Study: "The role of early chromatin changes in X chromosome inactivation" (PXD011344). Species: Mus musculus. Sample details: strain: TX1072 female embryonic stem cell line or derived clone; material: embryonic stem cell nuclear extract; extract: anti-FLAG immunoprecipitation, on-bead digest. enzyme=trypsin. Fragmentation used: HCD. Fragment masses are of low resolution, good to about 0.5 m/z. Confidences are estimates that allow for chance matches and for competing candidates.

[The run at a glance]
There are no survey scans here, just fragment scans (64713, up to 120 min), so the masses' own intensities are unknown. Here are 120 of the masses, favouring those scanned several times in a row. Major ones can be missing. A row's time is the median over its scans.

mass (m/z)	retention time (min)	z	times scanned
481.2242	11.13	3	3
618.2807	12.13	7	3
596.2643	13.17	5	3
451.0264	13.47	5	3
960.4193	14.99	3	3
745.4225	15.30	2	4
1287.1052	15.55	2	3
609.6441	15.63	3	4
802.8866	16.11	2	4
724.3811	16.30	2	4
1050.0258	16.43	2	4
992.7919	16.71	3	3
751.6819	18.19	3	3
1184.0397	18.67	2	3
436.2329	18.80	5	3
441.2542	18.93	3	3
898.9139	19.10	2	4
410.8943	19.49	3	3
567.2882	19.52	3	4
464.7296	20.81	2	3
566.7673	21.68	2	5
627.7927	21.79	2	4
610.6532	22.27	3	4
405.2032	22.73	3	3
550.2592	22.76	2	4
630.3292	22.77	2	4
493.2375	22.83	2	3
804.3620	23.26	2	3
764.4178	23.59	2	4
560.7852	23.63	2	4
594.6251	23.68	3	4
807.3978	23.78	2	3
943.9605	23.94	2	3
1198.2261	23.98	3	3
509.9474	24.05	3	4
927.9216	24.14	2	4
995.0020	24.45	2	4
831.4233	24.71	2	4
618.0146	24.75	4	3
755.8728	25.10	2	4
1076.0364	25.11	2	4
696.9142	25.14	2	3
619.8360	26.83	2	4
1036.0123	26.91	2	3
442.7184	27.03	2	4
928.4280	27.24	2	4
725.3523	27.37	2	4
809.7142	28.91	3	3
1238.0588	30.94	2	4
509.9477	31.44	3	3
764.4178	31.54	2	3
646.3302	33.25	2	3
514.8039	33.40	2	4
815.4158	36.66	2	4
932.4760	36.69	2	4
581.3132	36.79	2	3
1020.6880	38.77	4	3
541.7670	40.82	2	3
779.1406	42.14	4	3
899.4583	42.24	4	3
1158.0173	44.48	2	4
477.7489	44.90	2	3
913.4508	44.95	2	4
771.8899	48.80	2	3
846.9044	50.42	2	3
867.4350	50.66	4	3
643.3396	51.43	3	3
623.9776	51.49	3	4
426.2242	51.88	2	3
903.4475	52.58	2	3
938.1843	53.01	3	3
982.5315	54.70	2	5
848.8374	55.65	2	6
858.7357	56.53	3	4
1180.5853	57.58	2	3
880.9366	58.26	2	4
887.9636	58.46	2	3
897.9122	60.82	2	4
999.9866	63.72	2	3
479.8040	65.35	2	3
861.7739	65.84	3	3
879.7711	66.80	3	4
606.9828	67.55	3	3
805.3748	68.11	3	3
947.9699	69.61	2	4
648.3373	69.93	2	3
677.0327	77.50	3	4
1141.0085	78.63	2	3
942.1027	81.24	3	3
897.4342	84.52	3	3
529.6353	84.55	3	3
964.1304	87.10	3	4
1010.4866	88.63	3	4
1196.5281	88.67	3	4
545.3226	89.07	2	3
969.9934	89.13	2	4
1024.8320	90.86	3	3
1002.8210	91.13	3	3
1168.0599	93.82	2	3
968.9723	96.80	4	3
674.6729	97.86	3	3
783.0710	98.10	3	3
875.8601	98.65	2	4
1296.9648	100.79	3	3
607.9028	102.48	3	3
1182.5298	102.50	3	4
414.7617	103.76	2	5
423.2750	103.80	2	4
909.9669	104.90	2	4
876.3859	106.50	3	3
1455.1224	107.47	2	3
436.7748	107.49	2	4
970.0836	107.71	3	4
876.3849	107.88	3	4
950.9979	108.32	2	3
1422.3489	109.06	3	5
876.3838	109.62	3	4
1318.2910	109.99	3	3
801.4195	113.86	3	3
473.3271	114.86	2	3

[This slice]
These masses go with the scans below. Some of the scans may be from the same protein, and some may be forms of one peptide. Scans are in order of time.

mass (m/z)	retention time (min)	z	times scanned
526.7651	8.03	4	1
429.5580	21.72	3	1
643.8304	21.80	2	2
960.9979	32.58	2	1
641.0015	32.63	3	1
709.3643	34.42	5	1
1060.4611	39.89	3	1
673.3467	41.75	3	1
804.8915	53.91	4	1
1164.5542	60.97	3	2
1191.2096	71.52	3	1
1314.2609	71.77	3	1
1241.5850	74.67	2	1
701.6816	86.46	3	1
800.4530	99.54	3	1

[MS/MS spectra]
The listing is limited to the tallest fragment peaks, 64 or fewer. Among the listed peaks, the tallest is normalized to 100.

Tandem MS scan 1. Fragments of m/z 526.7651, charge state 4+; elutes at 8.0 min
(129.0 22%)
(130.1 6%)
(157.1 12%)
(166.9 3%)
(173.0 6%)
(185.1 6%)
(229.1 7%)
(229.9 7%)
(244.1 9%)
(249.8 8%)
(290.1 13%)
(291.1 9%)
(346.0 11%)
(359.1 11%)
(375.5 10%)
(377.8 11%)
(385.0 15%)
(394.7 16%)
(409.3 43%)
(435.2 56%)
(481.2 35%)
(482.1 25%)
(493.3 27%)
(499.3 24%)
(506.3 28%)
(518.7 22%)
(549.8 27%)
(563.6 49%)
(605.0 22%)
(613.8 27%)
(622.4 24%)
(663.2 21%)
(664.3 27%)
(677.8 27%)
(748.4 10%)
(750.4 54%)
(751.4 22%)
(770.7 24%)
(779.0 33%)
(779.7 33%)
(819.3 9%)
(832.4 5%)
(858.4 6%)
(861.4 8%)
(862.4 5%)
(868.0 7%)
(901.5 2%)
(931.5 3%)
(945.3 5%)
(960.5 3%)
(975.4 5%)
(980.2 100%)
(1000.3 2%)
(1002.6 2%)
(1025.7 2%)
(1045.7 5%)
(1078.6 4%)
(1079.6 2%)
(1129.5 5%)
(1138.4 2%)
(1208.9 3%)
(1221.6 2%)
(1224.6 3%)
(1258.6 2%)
Ions assigned: 435.2: y_5, 663.2: y_7, 750.4: y_8, 1221.6: y_12, 244.1: b_2, 499.3: b_5, 506.3: b_9^2, 563.6: b_10^2, 613.8: b_11^2, 677.8: b_12^2, 779.0: b_14^2, 861.4: y_9-NH3, 605.0: b_11-H2O^2, 129.0: a_1 or y_1-H2O, 751.4: y_8 13C, 862.4: y_9-NH3 13C
Sequence: RSPASIDRQNTQSDISGSGK - 99%

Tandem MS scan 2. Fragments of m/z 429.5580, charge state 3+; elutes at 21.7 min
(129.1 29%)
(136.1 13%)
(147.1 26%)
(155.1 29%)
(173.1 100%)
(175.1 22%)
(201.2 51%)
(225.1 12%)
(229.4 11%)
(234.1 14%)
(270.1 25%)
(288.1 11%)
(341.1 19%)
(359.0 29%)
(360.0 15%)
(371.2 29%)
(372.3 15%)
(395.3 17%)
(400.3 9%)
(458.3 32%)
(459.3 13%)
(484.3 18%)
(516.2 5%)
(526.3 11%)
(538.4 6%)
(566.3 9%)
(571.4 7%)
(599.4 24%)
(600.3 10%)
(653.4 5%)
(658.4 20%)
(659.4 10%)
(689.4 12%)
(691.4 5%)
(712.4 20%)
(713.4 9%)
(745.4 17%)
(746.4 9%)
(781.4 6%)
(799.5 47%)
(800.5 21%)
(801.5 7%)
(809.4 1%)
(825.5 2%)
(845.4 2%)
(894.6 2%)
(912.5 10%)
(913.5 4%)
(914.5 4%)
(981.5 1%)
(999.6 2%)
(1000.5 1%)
Ions assigned: 147.1: y_1, 234.1: y_2, 371.2: y_3, 484.3: y_4, 599.4: y_5, 712.4: y_6, 799.5: y_7, 400.3: y_7^2, 912.5: y_8, 999.6: y_9, 201.2: b_2, 288.1: b_3, 458.3: b_9^2, 129.1: y_1-H2O, 781.4: y_7-H2O, 894.6: y_8-H2O, 270.1: b_3-H2O, 173.1: a_2, 600.3: y_5 13C, 713.4: y_6 13C, 800.5: y_7 13C, 913.5: y_8 13C, 1000.5: y_9 13C
Sequence: AESSLSLDIHSK - 99%

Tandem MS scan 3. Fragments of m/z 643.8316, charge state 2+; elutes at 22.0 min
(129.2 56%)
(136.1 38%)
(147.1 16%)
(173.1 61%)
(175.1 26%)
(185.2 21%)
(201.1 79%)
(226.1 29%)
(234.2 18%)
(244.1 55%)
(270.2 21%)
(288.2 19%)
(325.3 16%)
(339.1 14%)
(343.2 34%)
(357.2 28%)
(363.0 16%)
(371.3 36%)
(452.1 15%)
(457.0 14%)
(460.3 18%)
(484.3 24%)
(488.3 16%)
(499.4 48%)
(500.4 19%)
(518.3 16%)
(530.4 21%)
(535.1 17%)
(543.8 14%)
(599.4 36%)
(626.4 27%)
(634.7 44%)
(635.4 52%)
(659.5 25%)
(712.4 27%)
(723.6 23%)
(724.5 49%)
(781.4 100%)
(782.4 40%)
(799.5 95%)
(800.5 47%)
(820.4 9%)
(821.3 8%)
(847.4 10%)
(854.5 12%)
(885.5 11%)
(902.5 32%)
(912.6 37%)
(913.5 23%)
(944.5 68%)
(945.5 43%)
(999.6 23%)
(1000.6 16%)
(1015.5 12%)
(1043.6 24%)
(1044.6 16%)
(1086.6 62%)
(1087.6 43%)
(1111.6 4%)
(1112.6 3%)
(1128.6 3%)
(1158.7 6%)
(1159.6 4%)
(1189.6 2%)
Same neutral mass as scan 2, in a different charge state and at about the same time. The peaks in common include scan 2's y_2, y_3, y_4, y_5, y_6, y_7, y_8 and y_9.
Ions assigned: 147.1: y_1, 234.2: y_2, 371.3: y_3, 484.3: y_4, 599.4: y_5, 712.4: y_6, 799.5: y_7, 912.6: y_8, 457.0: y_8^2, 999.6: y_9, 1086.6: y_10, 543.8: y_10^2, 201.1: b_2, 288.2: b_3, 488.3: b_5, 129.2: y_1-H2O, 270.2: b_3-H2O, 357.2: b_4-H2O, 173.1: a_2, 460.3: a_5, 634.7: precursor-H2O^2, 800.5: y_7 13C, 913.5: y_8 13C, 1000.6: y_9 13C, 1087.6: y_10 13C
Sequence: AESSLSLDIHSK - 99%

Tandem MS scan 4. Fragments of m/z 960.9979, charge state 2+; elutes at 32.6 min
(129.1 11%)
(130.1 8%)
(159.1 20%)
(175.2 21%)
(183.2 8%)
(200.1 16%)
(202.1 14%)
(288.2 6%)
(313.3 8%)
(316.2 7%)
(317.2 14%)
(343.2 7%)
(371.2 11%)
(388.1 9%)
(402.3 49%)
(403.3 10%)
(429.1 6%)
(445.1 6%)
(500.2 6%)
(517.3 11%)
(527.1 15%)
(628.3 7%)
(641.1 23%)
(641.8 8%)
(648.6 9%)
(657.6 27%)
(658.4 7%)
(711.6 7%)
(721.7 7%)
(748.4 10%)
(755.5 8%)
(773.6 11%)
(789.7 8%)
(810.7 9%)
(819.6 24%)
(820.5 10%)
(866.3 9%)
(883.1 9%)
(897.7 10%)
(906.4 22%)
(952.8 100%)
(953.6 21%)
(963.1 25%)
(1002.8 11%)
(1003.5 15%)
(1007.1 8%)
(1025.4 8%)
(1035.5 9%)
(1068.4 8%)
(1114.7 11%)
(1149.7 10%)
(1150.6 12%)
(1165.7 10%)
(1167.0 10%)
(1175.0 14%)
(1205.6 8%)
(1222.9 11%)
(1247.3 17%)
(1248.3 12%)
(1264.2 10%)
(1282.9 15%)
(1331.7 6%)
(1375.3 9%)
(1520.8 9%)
Ions assigned: 175.2: y_1, 288.2: y_2, 402.3: y_3, 517.3: y_4, 527.1: y_8^2, 200.1: b_2, 313.3: b_3, 500.2: y_4-NH3, 628.3: y_5-H2O, 1035.5: y_8-NH3, 183.2: b_2-NH3, 641.1: y_10^2 or b_6, 403.3: y_3 13C
Sequence: AQLQAEVEHLREDNLR - 99%

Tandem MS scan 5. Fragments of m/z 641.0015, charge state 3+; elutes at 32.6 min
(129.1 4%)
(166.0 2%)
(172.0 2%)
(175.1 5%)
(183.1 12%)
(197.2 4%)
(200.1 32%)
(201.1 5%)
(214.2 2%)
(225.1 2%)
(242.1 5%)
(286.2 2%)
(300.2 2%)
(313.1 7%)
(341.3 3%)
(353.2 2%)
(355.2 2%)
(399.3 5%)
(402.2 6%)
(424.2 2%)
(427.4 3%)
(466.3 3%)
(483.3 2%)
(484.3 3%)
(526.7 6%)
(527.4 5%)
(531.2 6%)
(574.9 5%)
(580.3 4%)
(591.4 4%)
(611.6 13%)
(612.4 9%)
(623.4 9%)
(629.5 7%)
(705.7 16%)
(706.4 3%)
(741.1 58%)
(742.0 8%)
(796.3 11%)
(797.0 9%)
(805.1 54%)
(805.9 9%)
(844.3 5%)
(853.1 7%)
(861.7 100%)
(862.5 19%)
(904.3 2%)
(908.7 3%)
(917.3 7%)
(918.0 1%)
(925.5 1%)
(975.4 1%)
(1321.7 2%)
Same neutral mass as scan 4, at another charge and at about the same time. Recurring here: that scan's b_2, b_3, y_1, y_3 and y_8^2.
Ions assigned: 175.1: y_1, 402.2: y_3, 526.7: y_8^2, 591.4: y_9^2, 705.7: y_11^2, 741.1: y_12^2, 805.1: y_13^2, 861.7: y_14^2, 574.9: y_14^3, 200.1: b_2, 313.1: b_3, 611.6: y_15-H2O^3, 183.1: b_2-NH3, 424.2: b_4-NH3, 623.4: b_6-H2O, 484.3: a_5, 796.3: y_13-H2O^2 or y_13-NH3^2
Sequence: AQLQAEVEHLREDNLR - 99%

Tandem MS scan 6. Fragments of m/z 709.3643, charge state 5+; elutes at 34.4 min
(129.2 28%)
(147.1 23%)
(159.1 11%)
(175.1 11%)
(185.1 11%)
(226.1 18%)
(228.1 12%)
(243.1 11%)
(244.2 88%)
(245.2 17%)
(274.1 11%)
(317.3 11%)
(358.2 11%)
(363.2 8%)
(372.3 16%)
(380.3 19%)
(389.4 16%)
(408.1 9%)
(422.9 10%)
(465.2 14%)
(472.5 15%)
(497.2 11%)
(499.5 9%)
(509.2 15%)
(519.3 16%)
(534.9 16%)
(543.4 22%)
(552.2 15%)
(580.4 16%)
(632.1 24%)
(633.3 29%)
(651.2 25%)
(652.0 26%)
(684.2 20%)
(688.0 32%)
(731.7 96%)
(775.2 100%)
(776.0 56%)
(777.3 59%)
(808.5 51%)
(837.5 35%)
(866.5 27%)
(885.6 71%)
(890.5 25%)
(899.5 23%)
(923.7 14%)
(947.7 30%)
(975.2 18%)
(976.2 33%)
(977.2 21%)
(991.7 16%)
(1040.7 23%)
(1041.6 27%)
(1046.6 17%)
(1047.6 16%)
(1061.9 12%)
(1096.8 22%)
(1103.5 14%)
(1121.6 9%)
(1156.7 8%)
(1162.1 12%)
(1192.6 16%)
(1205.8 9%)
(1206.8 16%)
Ions assigned: 147.1: y_1, 244.2: y_2, 497.2: y_5, 899.5: y_9, 947.7: y_18^2, 976.2: y_19^2, 1096.8: y_22^2, 731.7: y_22^3, 1162.1: y_23^2, 775.2: y_23^3, 808.5: y_24^3, 837.5: y_25^3, 866.5: y_26^3, 885.6: y_27^3, 519.3: b_4, 633.3: b_5, 317.3: b_5^2, 777.3: b_7, 389.4: b_7^2, 890.5: b_8, 1121.6: b_11, 226.1: y_2-H2O, 1103.5: b_11-H2O, 991.7: b_20-H2O^2, 363.2: a_3, 1192.6: a_12
Sequence: FRSQNGSLGSSVMAAVGPPRSEGPHHITSTPGVPK - 90%

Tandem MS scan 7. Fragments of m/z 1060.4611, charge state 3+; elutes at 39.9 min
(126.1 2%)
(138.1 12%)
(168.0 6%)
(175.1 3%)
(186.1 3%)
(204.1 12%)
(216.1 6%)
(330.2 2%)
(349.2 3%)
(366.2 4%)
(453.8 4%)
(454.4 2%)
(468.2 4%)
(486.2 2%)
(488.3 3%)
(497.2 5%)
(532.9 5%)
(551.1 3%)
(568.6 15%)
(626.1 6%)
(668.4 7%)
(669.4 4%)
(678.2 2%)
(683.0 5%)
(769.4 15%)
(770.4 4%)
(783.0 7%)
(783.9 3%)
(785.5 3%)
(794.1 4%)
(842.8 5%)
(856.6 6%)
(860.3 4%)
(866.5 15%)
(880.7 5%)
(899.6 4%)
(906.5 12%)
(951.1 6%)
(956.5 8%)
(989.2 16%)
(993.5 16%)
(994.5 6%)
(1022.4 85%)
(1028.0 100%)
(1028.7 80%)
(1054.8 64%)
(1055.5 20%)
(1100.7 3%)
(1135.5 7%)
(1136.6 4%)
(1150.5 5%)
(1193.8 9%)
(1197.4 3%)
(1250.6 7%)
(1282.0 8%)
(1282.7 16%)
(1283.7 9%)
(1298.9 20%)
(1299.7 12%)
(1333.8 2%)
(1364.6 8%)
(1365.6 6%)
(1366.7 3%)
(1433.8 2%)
Ions assigned: 349.2: y_3, 668.4: y_6, 769.4: y_7, 906.5: y_8, 453.8: y_8^2, 993.5: y_9, 497.2: y_9^2, 532.9: y_10^2, 1135.5: y_11, 568.6: y_11^2, 1250.6: y_12, 1364.6: y_13, 683.0: y_13^2, 783.0: y_15^2, 856.6: y_16^2, 1193.8: y_22^2, 1298.9: y_24^2, 866.5: y_24^3, 989.2: y_28^3, 216.1: b_2, 330.2: b_4, 1433.8: y_28-H3PO4^2, 486.2: b_6-H3PO4, 899.6: b_17-H2O^2, 1028.0: precursor-H3PO4^3, 1054.8: precursor-H2O^3, 770.4: y_7 13C, 994.5: y_9 13C, 1136.6: y_11 13C, 1365.6: y_13 13C
Sequence: SQGGSS(+79.97)PLSRENSTFSINDAASHTSTMSSR - 75%; or SQGGS(+79.97)SPLSRENSTFSINDAASHTSTMSSR - 20%
Localization is not certain.

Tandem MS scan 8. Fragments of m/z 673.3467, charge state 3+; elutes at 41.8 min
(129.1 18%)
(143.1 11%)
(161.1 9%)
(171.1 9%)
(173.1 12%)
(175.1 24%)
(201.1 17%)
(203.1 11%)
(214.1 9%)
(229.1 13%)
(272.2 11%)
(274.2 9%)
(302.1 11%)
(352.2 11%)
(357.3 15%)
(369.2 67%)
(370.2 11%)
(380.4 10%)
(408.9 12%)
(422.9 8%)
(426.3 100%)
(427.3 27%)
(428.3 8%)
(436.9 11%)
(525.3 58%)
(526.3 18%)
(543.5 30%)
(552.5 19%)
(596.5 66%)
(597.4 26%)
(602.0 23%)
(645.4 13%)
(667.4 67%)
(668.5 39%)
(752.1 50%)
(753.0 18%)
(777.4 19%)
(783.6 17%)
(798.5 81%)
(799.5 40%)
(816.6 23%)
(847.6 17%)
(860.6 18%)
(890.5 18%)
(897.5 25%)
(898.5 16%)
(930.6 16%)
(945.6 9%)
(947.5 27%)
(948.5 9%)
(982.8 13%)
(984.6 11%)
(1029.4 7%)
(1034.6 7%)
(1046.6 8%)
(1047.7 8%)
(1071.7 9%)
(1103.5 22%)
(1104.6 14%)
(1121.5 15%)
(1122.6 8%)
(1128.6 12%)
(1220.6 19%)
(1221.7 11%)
Against scan 6, this peptide measures about 1524.77 Da lighter. Shared peaks include scan 6's b_7, b_8 and b_11.
Ions assigned: 175.1: y_1, 272.2: y_2, 369.2: y_3, 426.3: y_4, 525.3: y_5, 596.5: y_6, 667.4: y_7, 798.5: y_8, 897.5: y_9, 984.6: y_10, 1071.7: y_11, 1128.6: y_12, 777.4: b_7, 890.5: b_8, 947.5: b_9, 1034.6: b_10, 1121.5: b_11, 1220.6: b_12, 352.2: y_3-NH3, 1103.5: b_11-H2O, 552.5: b_11-H2O^2, 602.0: b_12-H2O^2, 816.6: b_17-H2O^2, 370.2: y_3 13C, 427.3: y_4 13C, 526.3: y_5 13C, 597.4: y_6 13C, 799.5: y_8 13C, 898.5: y_9 13C, 948.5: b_9 13C, 1104.6: b_11-H2O 13C, 1122.6: b_11 13C, 1221.7: b_12 13C
Sequence: FRSQNGSLGSSVMAAVGPPR - 99%

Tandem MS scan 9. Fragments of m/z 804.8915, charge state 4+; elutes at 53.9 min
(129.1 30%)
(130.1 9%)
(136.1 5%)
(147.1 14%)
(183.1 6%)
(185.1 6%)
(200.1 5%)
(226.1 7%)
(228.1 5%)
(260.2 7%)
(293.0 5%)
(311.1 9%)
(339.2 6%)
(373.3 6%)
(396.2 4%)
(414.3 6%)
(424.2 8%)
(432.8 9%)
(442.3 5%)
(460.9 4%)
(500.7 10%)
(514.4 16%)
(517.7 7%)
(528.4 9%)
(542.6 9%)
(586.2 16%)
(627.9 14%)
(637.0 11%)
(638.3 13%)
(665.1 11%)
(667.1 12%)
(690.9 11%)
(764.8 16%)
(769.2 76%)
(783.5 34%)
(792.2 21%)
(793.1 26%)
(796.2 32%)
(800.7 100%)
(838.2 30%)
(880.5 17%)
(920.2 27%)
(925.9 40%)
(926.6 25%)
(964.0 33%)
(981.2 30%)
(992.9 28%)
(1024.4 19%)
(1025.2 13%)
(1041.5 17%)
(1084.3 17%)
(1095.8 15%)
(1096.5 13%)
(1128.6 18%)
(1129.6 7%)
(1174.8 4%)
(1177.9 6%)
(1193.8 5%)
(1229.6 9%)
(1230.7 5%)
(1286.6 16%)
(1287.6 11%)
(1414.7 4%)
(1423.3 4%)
Ions assigned: 147.1: y_1, 260.2: y_2, 373.3: y_3, 1041.5: y_9, 1128.6: y_10, 1229.6: y_11, 1286.6: y_12, 1414.7: y_13, 1095.8: y_21^2, 880.5: y_24^3, 925.9: y_25^3, 992.9: y_27^3, 442.3: b_5, 432.8: b_8^2, 514.4: b_9^2, 1084.3: b_10, 542.6: b_10^2, 586.2: b_11^2, 637.0: b_12^2, 838.2: b_16^2, 1174.8: b_23^2, 783.5: b_23^3, 129.1: y_1-H2O, 311.1: b_4-H2O, 424.2: b_5-H2O, 414.3: a_5, 964.0: y_26^3 or y_18-H2O^2, 1024.4: b_29^3 or y_9-NH3, 800.7: precursor-H2O^4, 136.1: Imm-Y, 1129.6: y_10 13C, 1230.7: y_11 13C, 1287.6: y_12 13C
Sequence: SGPSLHREYGSTSSIDKQGTSGDSFFDLLK - 99%

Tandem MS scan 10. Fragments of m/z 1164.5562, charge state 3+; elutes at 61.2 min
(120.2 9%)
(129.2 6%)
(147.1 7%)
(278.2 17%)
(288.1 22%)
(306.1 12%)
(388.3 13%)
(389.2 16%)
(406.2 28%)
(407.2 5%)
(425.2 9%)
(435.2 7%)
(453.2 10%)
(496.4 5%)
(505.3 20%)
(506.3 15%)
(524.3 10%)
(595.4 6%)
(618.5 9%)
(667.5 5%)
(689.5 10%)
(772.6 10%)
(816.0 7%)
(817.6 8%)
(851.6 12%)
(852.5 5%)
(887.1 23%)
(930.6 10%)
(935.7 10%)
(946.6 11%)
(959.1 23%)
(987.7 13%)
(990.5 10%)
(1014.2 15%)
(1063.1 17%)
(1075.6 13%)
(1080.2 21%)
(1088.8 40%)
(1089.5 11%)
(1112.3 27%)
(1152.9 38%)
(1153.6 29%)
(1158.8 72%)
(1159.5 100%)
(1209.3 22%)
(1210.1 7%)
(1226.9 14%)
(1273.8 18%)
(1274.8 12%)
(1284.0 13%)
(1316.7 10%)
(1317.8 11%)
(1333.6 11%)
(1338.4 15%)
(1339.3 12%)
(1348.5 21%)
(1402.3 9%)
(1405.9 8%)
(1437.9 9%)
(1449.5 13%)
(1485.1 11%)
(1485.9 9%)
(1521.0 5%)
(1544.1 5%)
Ions assigned: 147.1: y_1, 278.2: y_2, 406.2: y_3, 505.3: y_4, 618.5: y_5, 689.5: y_6, 817.6: y_7, 946.6: y_8, 1075.6: y_9, 1316.7: y_11, 1080.2: y_20^2, 1226.9: y_22^2, 1284.0: y_23^2, 1348.5: y_24^2, 1405.9: y_25^2, 1449.5: y_26^2, 1063.1: y_29^3, 306.1: b_3, 453.2: b_4, 524.3: b_5, 595.4: b_6, 1333.6: b_12, 667.5: b_12^2, 816.0: b_15^2, 851.6: b_16^2, 930.6: b_18^2, 987.7: b_19^2, 1088.8: b_21^2, 1152.9: b_22^2, 1209.3: b_23^2, 1273.8: b_24^2, 1338.4: b_25^2, 1402.3: b_26^2, 1437.9: b_27^2, 959.1: b_27^3, 1544.1: b_29^2, 129.2: y_1-H2O, 388.3: y_3-H2O, 389.2: y_3-NH3, 288.1: b_3-H2O, 435.2: b_4-H2O, 1159.5: b_11-H2O, 425.2: a_4, 496.4: a_5, 772.6: b_14^2 or y_21^3, 887.1: b_17^2 or y_16-H2O^2, 1485.1: y_27^2 or b_28-H2O^2, 1158.8: precursor-H2O^3, 120.2: Imm-F, 407.2: y_3 13C
Sequence: ASFFAASDENHRPLSAASNSDQLEEQALVQMK - 99%

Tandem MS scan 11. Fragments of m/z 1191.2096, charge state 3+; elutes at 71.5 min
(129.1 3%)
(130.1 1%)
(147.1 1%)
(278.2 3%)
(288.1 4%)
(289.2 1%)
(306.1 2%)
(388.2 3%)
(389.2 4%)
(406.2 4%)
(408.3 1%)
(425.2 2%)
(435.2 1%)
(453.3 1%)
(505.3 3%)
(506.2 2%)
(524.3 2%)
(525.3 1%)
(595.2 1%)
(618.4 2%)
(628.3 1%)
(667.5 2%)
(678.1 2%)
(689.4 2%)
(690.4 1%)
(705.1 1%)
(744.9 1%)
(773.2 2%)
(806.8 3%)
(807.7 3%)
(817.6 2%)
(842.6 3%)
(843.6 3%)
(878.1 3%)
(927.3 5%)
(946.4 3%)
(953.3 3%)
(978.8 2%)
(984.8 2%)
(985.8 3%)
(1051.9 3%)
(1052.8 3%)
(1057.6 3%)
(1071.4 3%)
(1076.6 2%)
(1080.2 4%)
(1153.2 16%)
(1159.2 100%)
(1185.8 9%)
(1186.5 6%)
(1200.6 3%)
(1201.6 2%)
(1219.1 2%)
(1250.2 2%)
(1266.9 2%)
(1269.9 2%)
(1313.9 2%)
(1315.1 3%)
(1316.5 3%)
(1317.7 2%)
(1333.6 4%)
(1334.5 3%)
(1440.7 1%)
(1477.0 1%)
Compared with scan 10, this peptide measures about 79.96 Da heavier. The peaks in common include scan 10's b_6, b_12, y_1, y_3, y_4, y_5, y_6 and y_8.
Ions assigned: 147.1: y_1, 406.2: y_3, 505.3: y_4, 618.4: y_5, 689.4: y_6, 946.4: y_8, 306.1: b_3, 524.3: b_5, 595.2: b_6, 1333.6: b_12, 129.1: y_1-H2O, 388.2: y_3-H2O, 389.2: y_3-NH3, 1057.6: y_9-H2O, 288.1: b_3-H2O, 806.8: b_15-H3PO4^2, 842.6: b_16-H3PO4^2, 878.1: b_17-H3PO4^2, 978.8: b_19-H3PO4^2, 1334.5: b_12 13C
Sequence: ASFFAASDENHRPLS(+79.97)AASNSDQLEEQALVQMK - 75%; or ASFFAAS(+79.97)DENHRPLSAASNSDQLEEQALVQMK - 15%; or something unlisted - 10%
Localization is not certain.

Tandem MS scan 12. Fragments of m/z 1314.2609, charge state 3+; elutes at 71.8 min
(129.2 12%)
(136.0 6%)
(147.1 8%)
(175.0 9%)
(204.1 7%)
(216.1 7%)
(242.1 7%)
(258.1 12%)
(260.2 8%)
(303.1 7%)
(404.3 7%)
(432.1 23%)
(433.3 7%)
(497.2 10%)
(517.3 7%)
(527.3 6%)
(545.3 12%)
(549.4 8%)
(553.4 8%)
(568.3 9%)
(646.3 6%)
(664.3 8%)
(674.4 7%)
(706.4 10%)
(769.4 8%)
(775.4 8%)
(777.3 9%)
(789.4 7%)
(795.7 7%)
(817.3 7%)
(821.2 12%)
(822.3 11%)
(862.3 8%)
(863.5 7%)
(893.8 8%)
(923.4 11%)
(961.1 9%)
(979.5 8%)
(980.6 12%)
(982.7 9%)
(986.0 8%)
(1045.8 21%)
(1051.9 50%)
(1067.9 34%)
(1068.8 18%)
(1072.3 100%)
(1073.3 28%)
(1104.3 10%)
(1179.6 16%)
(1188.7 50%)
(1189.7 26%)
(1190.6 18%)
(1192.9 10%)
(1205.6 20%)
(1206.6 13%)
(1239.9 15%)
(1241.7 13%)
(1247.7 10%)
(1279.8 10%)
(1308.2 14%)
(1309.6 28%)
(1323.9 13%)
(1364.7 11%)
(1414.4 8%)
Ions assigned: 260.2: y_2, 549.4: y_5, 664.3: y_6, 979.5: y_9, 1179.6: y_11, 961.1: y_19^2, 175.0: b_2, 303.1: b_3, 432.1: b_4, 545.3: b_5, 674.4: b_6, 775.4: b_7, 862.3: b_8, 129.2: y_1-H2O, 242.1: y_2-H2O, 893.8: y_27-H3PO4^3, 527.3: b_5-H2O, 1364.7: b_13-NH3, 1239.9: b_25-H3PO4^2, 517.3: a_5
Sequence: SSQEIETSSCLESLSSKGS(+79.97)PVSQGSSVSLNSNDSAMLK - 25%; or SSQEIETSSCLESLSSKGSPVSQGSS(+79.97)VSLNSNDSAMLK - 20%; or SSQEIETSSCLESLSSKGSPVSQGS(+79.97)SVSLNSNDSAMLK - 20%; or SSQEIETSSCLESLSSKGSPVS(+79.97)QGSSVSLNSNDSAMLK - 10%; or something unlisted - 25%
Localization is not certain.

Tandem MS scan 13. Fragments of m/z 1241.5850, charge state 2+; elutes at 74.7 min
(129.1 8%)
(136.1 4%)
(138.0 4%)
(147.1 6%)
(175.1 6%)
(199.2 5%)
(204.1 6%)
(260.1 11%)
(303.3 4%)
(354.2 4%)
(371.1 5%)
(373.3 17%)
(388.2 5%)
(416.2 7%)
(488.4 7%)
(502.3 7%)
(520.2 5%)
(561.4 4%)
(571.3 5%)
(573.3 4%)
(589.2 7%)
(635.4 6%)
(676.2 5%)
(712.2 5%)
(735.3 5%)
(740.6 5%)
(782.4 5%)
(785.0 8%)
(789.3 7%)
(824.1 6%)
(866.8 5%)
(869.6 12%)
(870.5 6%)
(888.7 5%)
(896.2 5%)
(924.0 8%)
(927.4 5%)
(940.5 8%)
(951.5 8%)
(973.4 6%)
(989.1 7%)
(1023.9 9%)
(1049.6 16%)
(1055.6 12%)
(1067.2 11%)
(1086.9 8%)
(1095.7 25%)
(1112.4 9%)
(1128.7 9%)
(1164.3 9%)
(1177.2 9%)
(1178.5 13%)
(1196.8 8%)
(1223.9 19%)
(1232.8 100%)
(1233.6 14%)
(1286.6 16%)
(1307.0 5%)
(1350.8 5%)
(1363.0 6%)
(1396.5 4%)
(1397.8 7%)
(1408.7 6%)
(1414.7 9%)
Against scan 9, the neutral mass is about 734.38 Da lighter. Recurring here: that scan's y_1, y_2, y_3, y_10, y_12, y_13 and y_21^2.
Ions assigned: 147.1: y_1, 260.1: y_2, 373.3: y_3, 488.4: y_4, 635.4: y_5, 782.4: y_6, 869.6: y_7, 1128.7: y_10, 1286.6: y_12, 1414.7: y_13, 1023.9: y_19^2, 1067.2: y_20^2, 1095.7: y_21^2, 1177.2: y_22^2, 712.2: b_7, 940.5: b_9, 1196.8: b_11, 1055.6: b_20^2, 1112.4: b_21^2, 129.1: y_1-H2O, 1397.8: y_13-NH3, 520.2: b_5-H2O, 1178.5: b_11-H2O, 1232.8: precursor-H2O^2, 136.1: Imm-Y, 870.5: y_7 13C
Sequence: EYGSTSSIDKQGTSGDSFFDLLK - 99%

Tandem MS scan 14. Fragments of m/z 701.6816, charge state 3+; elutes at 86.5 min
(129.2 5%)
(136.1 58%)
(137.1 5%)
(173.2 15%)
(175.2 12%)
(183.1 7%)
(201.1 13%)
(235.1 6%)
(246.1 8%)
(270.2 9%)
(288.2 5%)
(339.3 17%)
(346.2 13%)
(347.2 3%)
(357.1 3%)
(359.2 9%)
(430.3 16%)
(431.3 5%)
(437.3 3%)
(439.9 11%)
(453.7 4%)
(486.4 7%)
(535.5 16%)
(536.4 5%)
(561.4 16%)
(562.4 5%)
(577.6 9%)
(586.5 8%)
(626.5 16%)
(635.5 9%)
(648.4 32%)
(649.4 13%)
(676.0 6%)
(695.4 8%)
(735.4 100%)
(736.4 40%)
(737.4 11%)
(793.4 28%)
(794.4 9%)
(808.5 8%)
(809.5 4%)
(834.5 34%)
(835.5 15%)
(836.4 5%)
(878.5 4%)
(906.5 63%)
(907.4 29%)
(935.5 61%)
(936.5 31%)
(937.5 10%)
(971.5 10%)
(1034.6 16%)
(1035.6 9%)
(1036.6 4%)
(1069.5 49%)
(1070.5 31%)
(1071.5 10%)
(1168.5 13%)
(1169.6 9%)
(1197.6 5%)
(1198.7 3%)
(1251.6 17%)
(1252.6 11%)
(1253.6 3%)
Ions assigned: 175.2: y_1, 246.1: y_2, 359.2: y_3, 430.3: y_4, 561.4: y_5, 648.4: y_6, 735.4: y_7, 834.5: y_8, 935.5: y_9, 1034.6: y_10, 1197.6: y_11, 270.2: b_2, 437.3: b_3, 793.4: b_7, 906.5: b_8, 453.7: b_8^2, 1069.5: b_9, 535.5: b_9^2, 1168.5: b_10, 635.5: b_11^2, 339.3: b_3-H3PO4, 695.4: b_7-H3PO4, 808.5: b_8-H3PO4, 971.5: b_9-H3PO4, 486.4: b_9-H3PO4^2, 586.5: b_11-H3PO4^2, 626.5: b_11-H2O^2, 676.0: b_12-H2O^2, 129.2: a_1, 878.5: a_8, 136.1: Imm-Y, 431.3: y_4 13C, 562.4: y_5 13C, 649.4: y_6 13C, 736.4: y_7 13C, 794.4: b_7 13C, 809.5: b_8-H3PO4 13C, 835.5: y_8 13C, 907.4: b_8 13C, 936.5: y_9 13C, 1035.6: y_10 13C, 1070.5: b_9 13C, 1169.6: b_10 13C, 1198.7: y_11 13C
Sequence: RLS(+79.97)PGSDIYVTVSSMALAR - 50%; or RLSPGS(+79.97)DIYVTVSSMALAR - 45%
Localization is not certain.

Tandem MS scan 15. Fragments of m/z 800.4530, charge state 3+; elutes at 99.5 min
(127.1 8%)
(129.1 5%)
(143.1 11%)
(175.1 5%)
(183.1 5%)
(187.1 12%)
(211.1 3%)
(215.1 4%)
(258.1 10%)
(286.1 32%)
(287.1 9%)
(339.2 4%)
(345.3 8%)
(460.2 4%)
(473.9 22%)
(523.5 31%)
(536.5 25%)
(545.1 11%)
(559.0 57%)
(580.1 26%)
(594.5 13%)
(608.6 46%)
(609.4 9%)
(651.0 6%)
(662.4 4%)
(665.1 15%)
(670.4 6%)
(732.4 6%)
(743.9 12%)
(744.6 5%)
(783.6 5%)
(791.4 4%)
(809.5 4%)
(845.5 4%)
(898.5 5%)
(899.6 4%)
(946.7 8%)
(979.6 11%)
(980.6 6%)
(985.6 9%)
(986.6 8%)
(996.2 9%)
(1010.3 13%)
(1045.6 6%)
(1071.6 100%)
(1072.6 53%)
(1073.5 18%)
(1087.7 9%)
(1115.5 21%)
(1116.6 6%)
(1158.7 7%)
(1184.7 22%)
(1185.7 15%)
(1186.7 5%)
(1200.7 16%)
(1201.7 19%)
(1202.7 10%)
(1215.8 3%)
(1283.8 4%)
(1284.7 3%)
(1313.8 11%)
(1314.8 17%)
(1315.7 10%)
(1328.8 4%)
Ions assigned: 175.1: y_1, 732.4: y_6, 845.5: y_7, 1071.6: y_9, 536.5: y_9^2, 1184.7: y_10, 1283.8: y_11, 1010.3: y_17^2, 1115.5: y_19^2, 743.9: y_19^3, 979.6: b_9, 559.0: b_10^2, 1215.8: b_11, 608.6: b_11^2, 1328.8: b_12, 665.1: b_12^2, 996.2: b_18-H2O^2, 143.1: a_2, 980.6: b_9 13C, 1072.6: y_9 13C, 1185.7: y_10 13C, 1284.7: y_11 13C
Sequence: GLPLKEVLEHVIPELNVQCLR - 90%

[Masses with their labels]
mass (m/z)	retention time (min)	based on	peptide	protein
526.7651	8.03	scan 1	RSPASIDRQNTQSDISGSGK	Sipa1l1
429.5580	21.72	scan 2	AESSLSLDIHSK	Sipa1l1
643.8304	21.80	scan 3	AESSLSLDIHSK	Sipa1l1
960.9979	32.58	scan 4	AQLQAEVEHLREDNLR	Sipa1l1
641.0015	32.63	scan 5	AQLQAEVEHLREDNLR	Sipa1l1
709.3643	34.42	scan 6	FRSQNGSLGSSVMAAVGPPRSEGPHHITSTPGVPK	Sipa1l1
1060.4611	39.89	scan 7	SQGGSS(+79.97)PLSRENSTFSINDAASHTSTMSSR (site uncertain)	Sipa1l1
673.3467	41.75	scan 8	FRSQNGSLGSSVMAAVGPPR	Sipa1l1
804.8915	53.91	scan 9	SGPSLHREYGSTSSIDKQGTSGDSFFDLLK	Sipa1l1
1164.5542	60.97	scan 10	ASFFAASDENHRPLSAASNSDQLEEQALVQMK	Sipa1l1
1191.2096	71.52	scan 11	ASFFAASDENHRPLS(+79.97)AASNSDQLEEQALVQMK (site uncertain)	Sipa1l1
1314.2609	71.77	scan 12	SSQEIETSSCLESLSSKGS(+79.97)PVSQGSSVSLNSNDSAMLK (only a guess)	Sipa1l1, if the peptide is right
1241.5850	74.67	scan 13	EYGSTSSIDKQGTSGDSFFDLLK	Sipa1l1
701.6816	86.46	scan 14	RLS(+79.97)PGSDIYVTVSSMALAR (site uncertain)	Sipa1l1
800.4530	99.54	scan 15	GLPLKEVLEHVIPELNVQCLR	Sipa1l1

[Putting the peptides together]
- Scans 1, 2, 3, 4, 5, 6, 7, 8, 9, 10, 11, 13, 14 and 15: 11 peptides of Signal-induced proliferation-associated 1-like protein 1 (Sipa1l1, Q8C0T5). These scans cover residues 39-73, 198-227, 567-587, 1125-1143, 1180-1199, 1367-1408, 1673-1704 and 1741-1756 of its 1782 residues. Scan 12 may belong here too.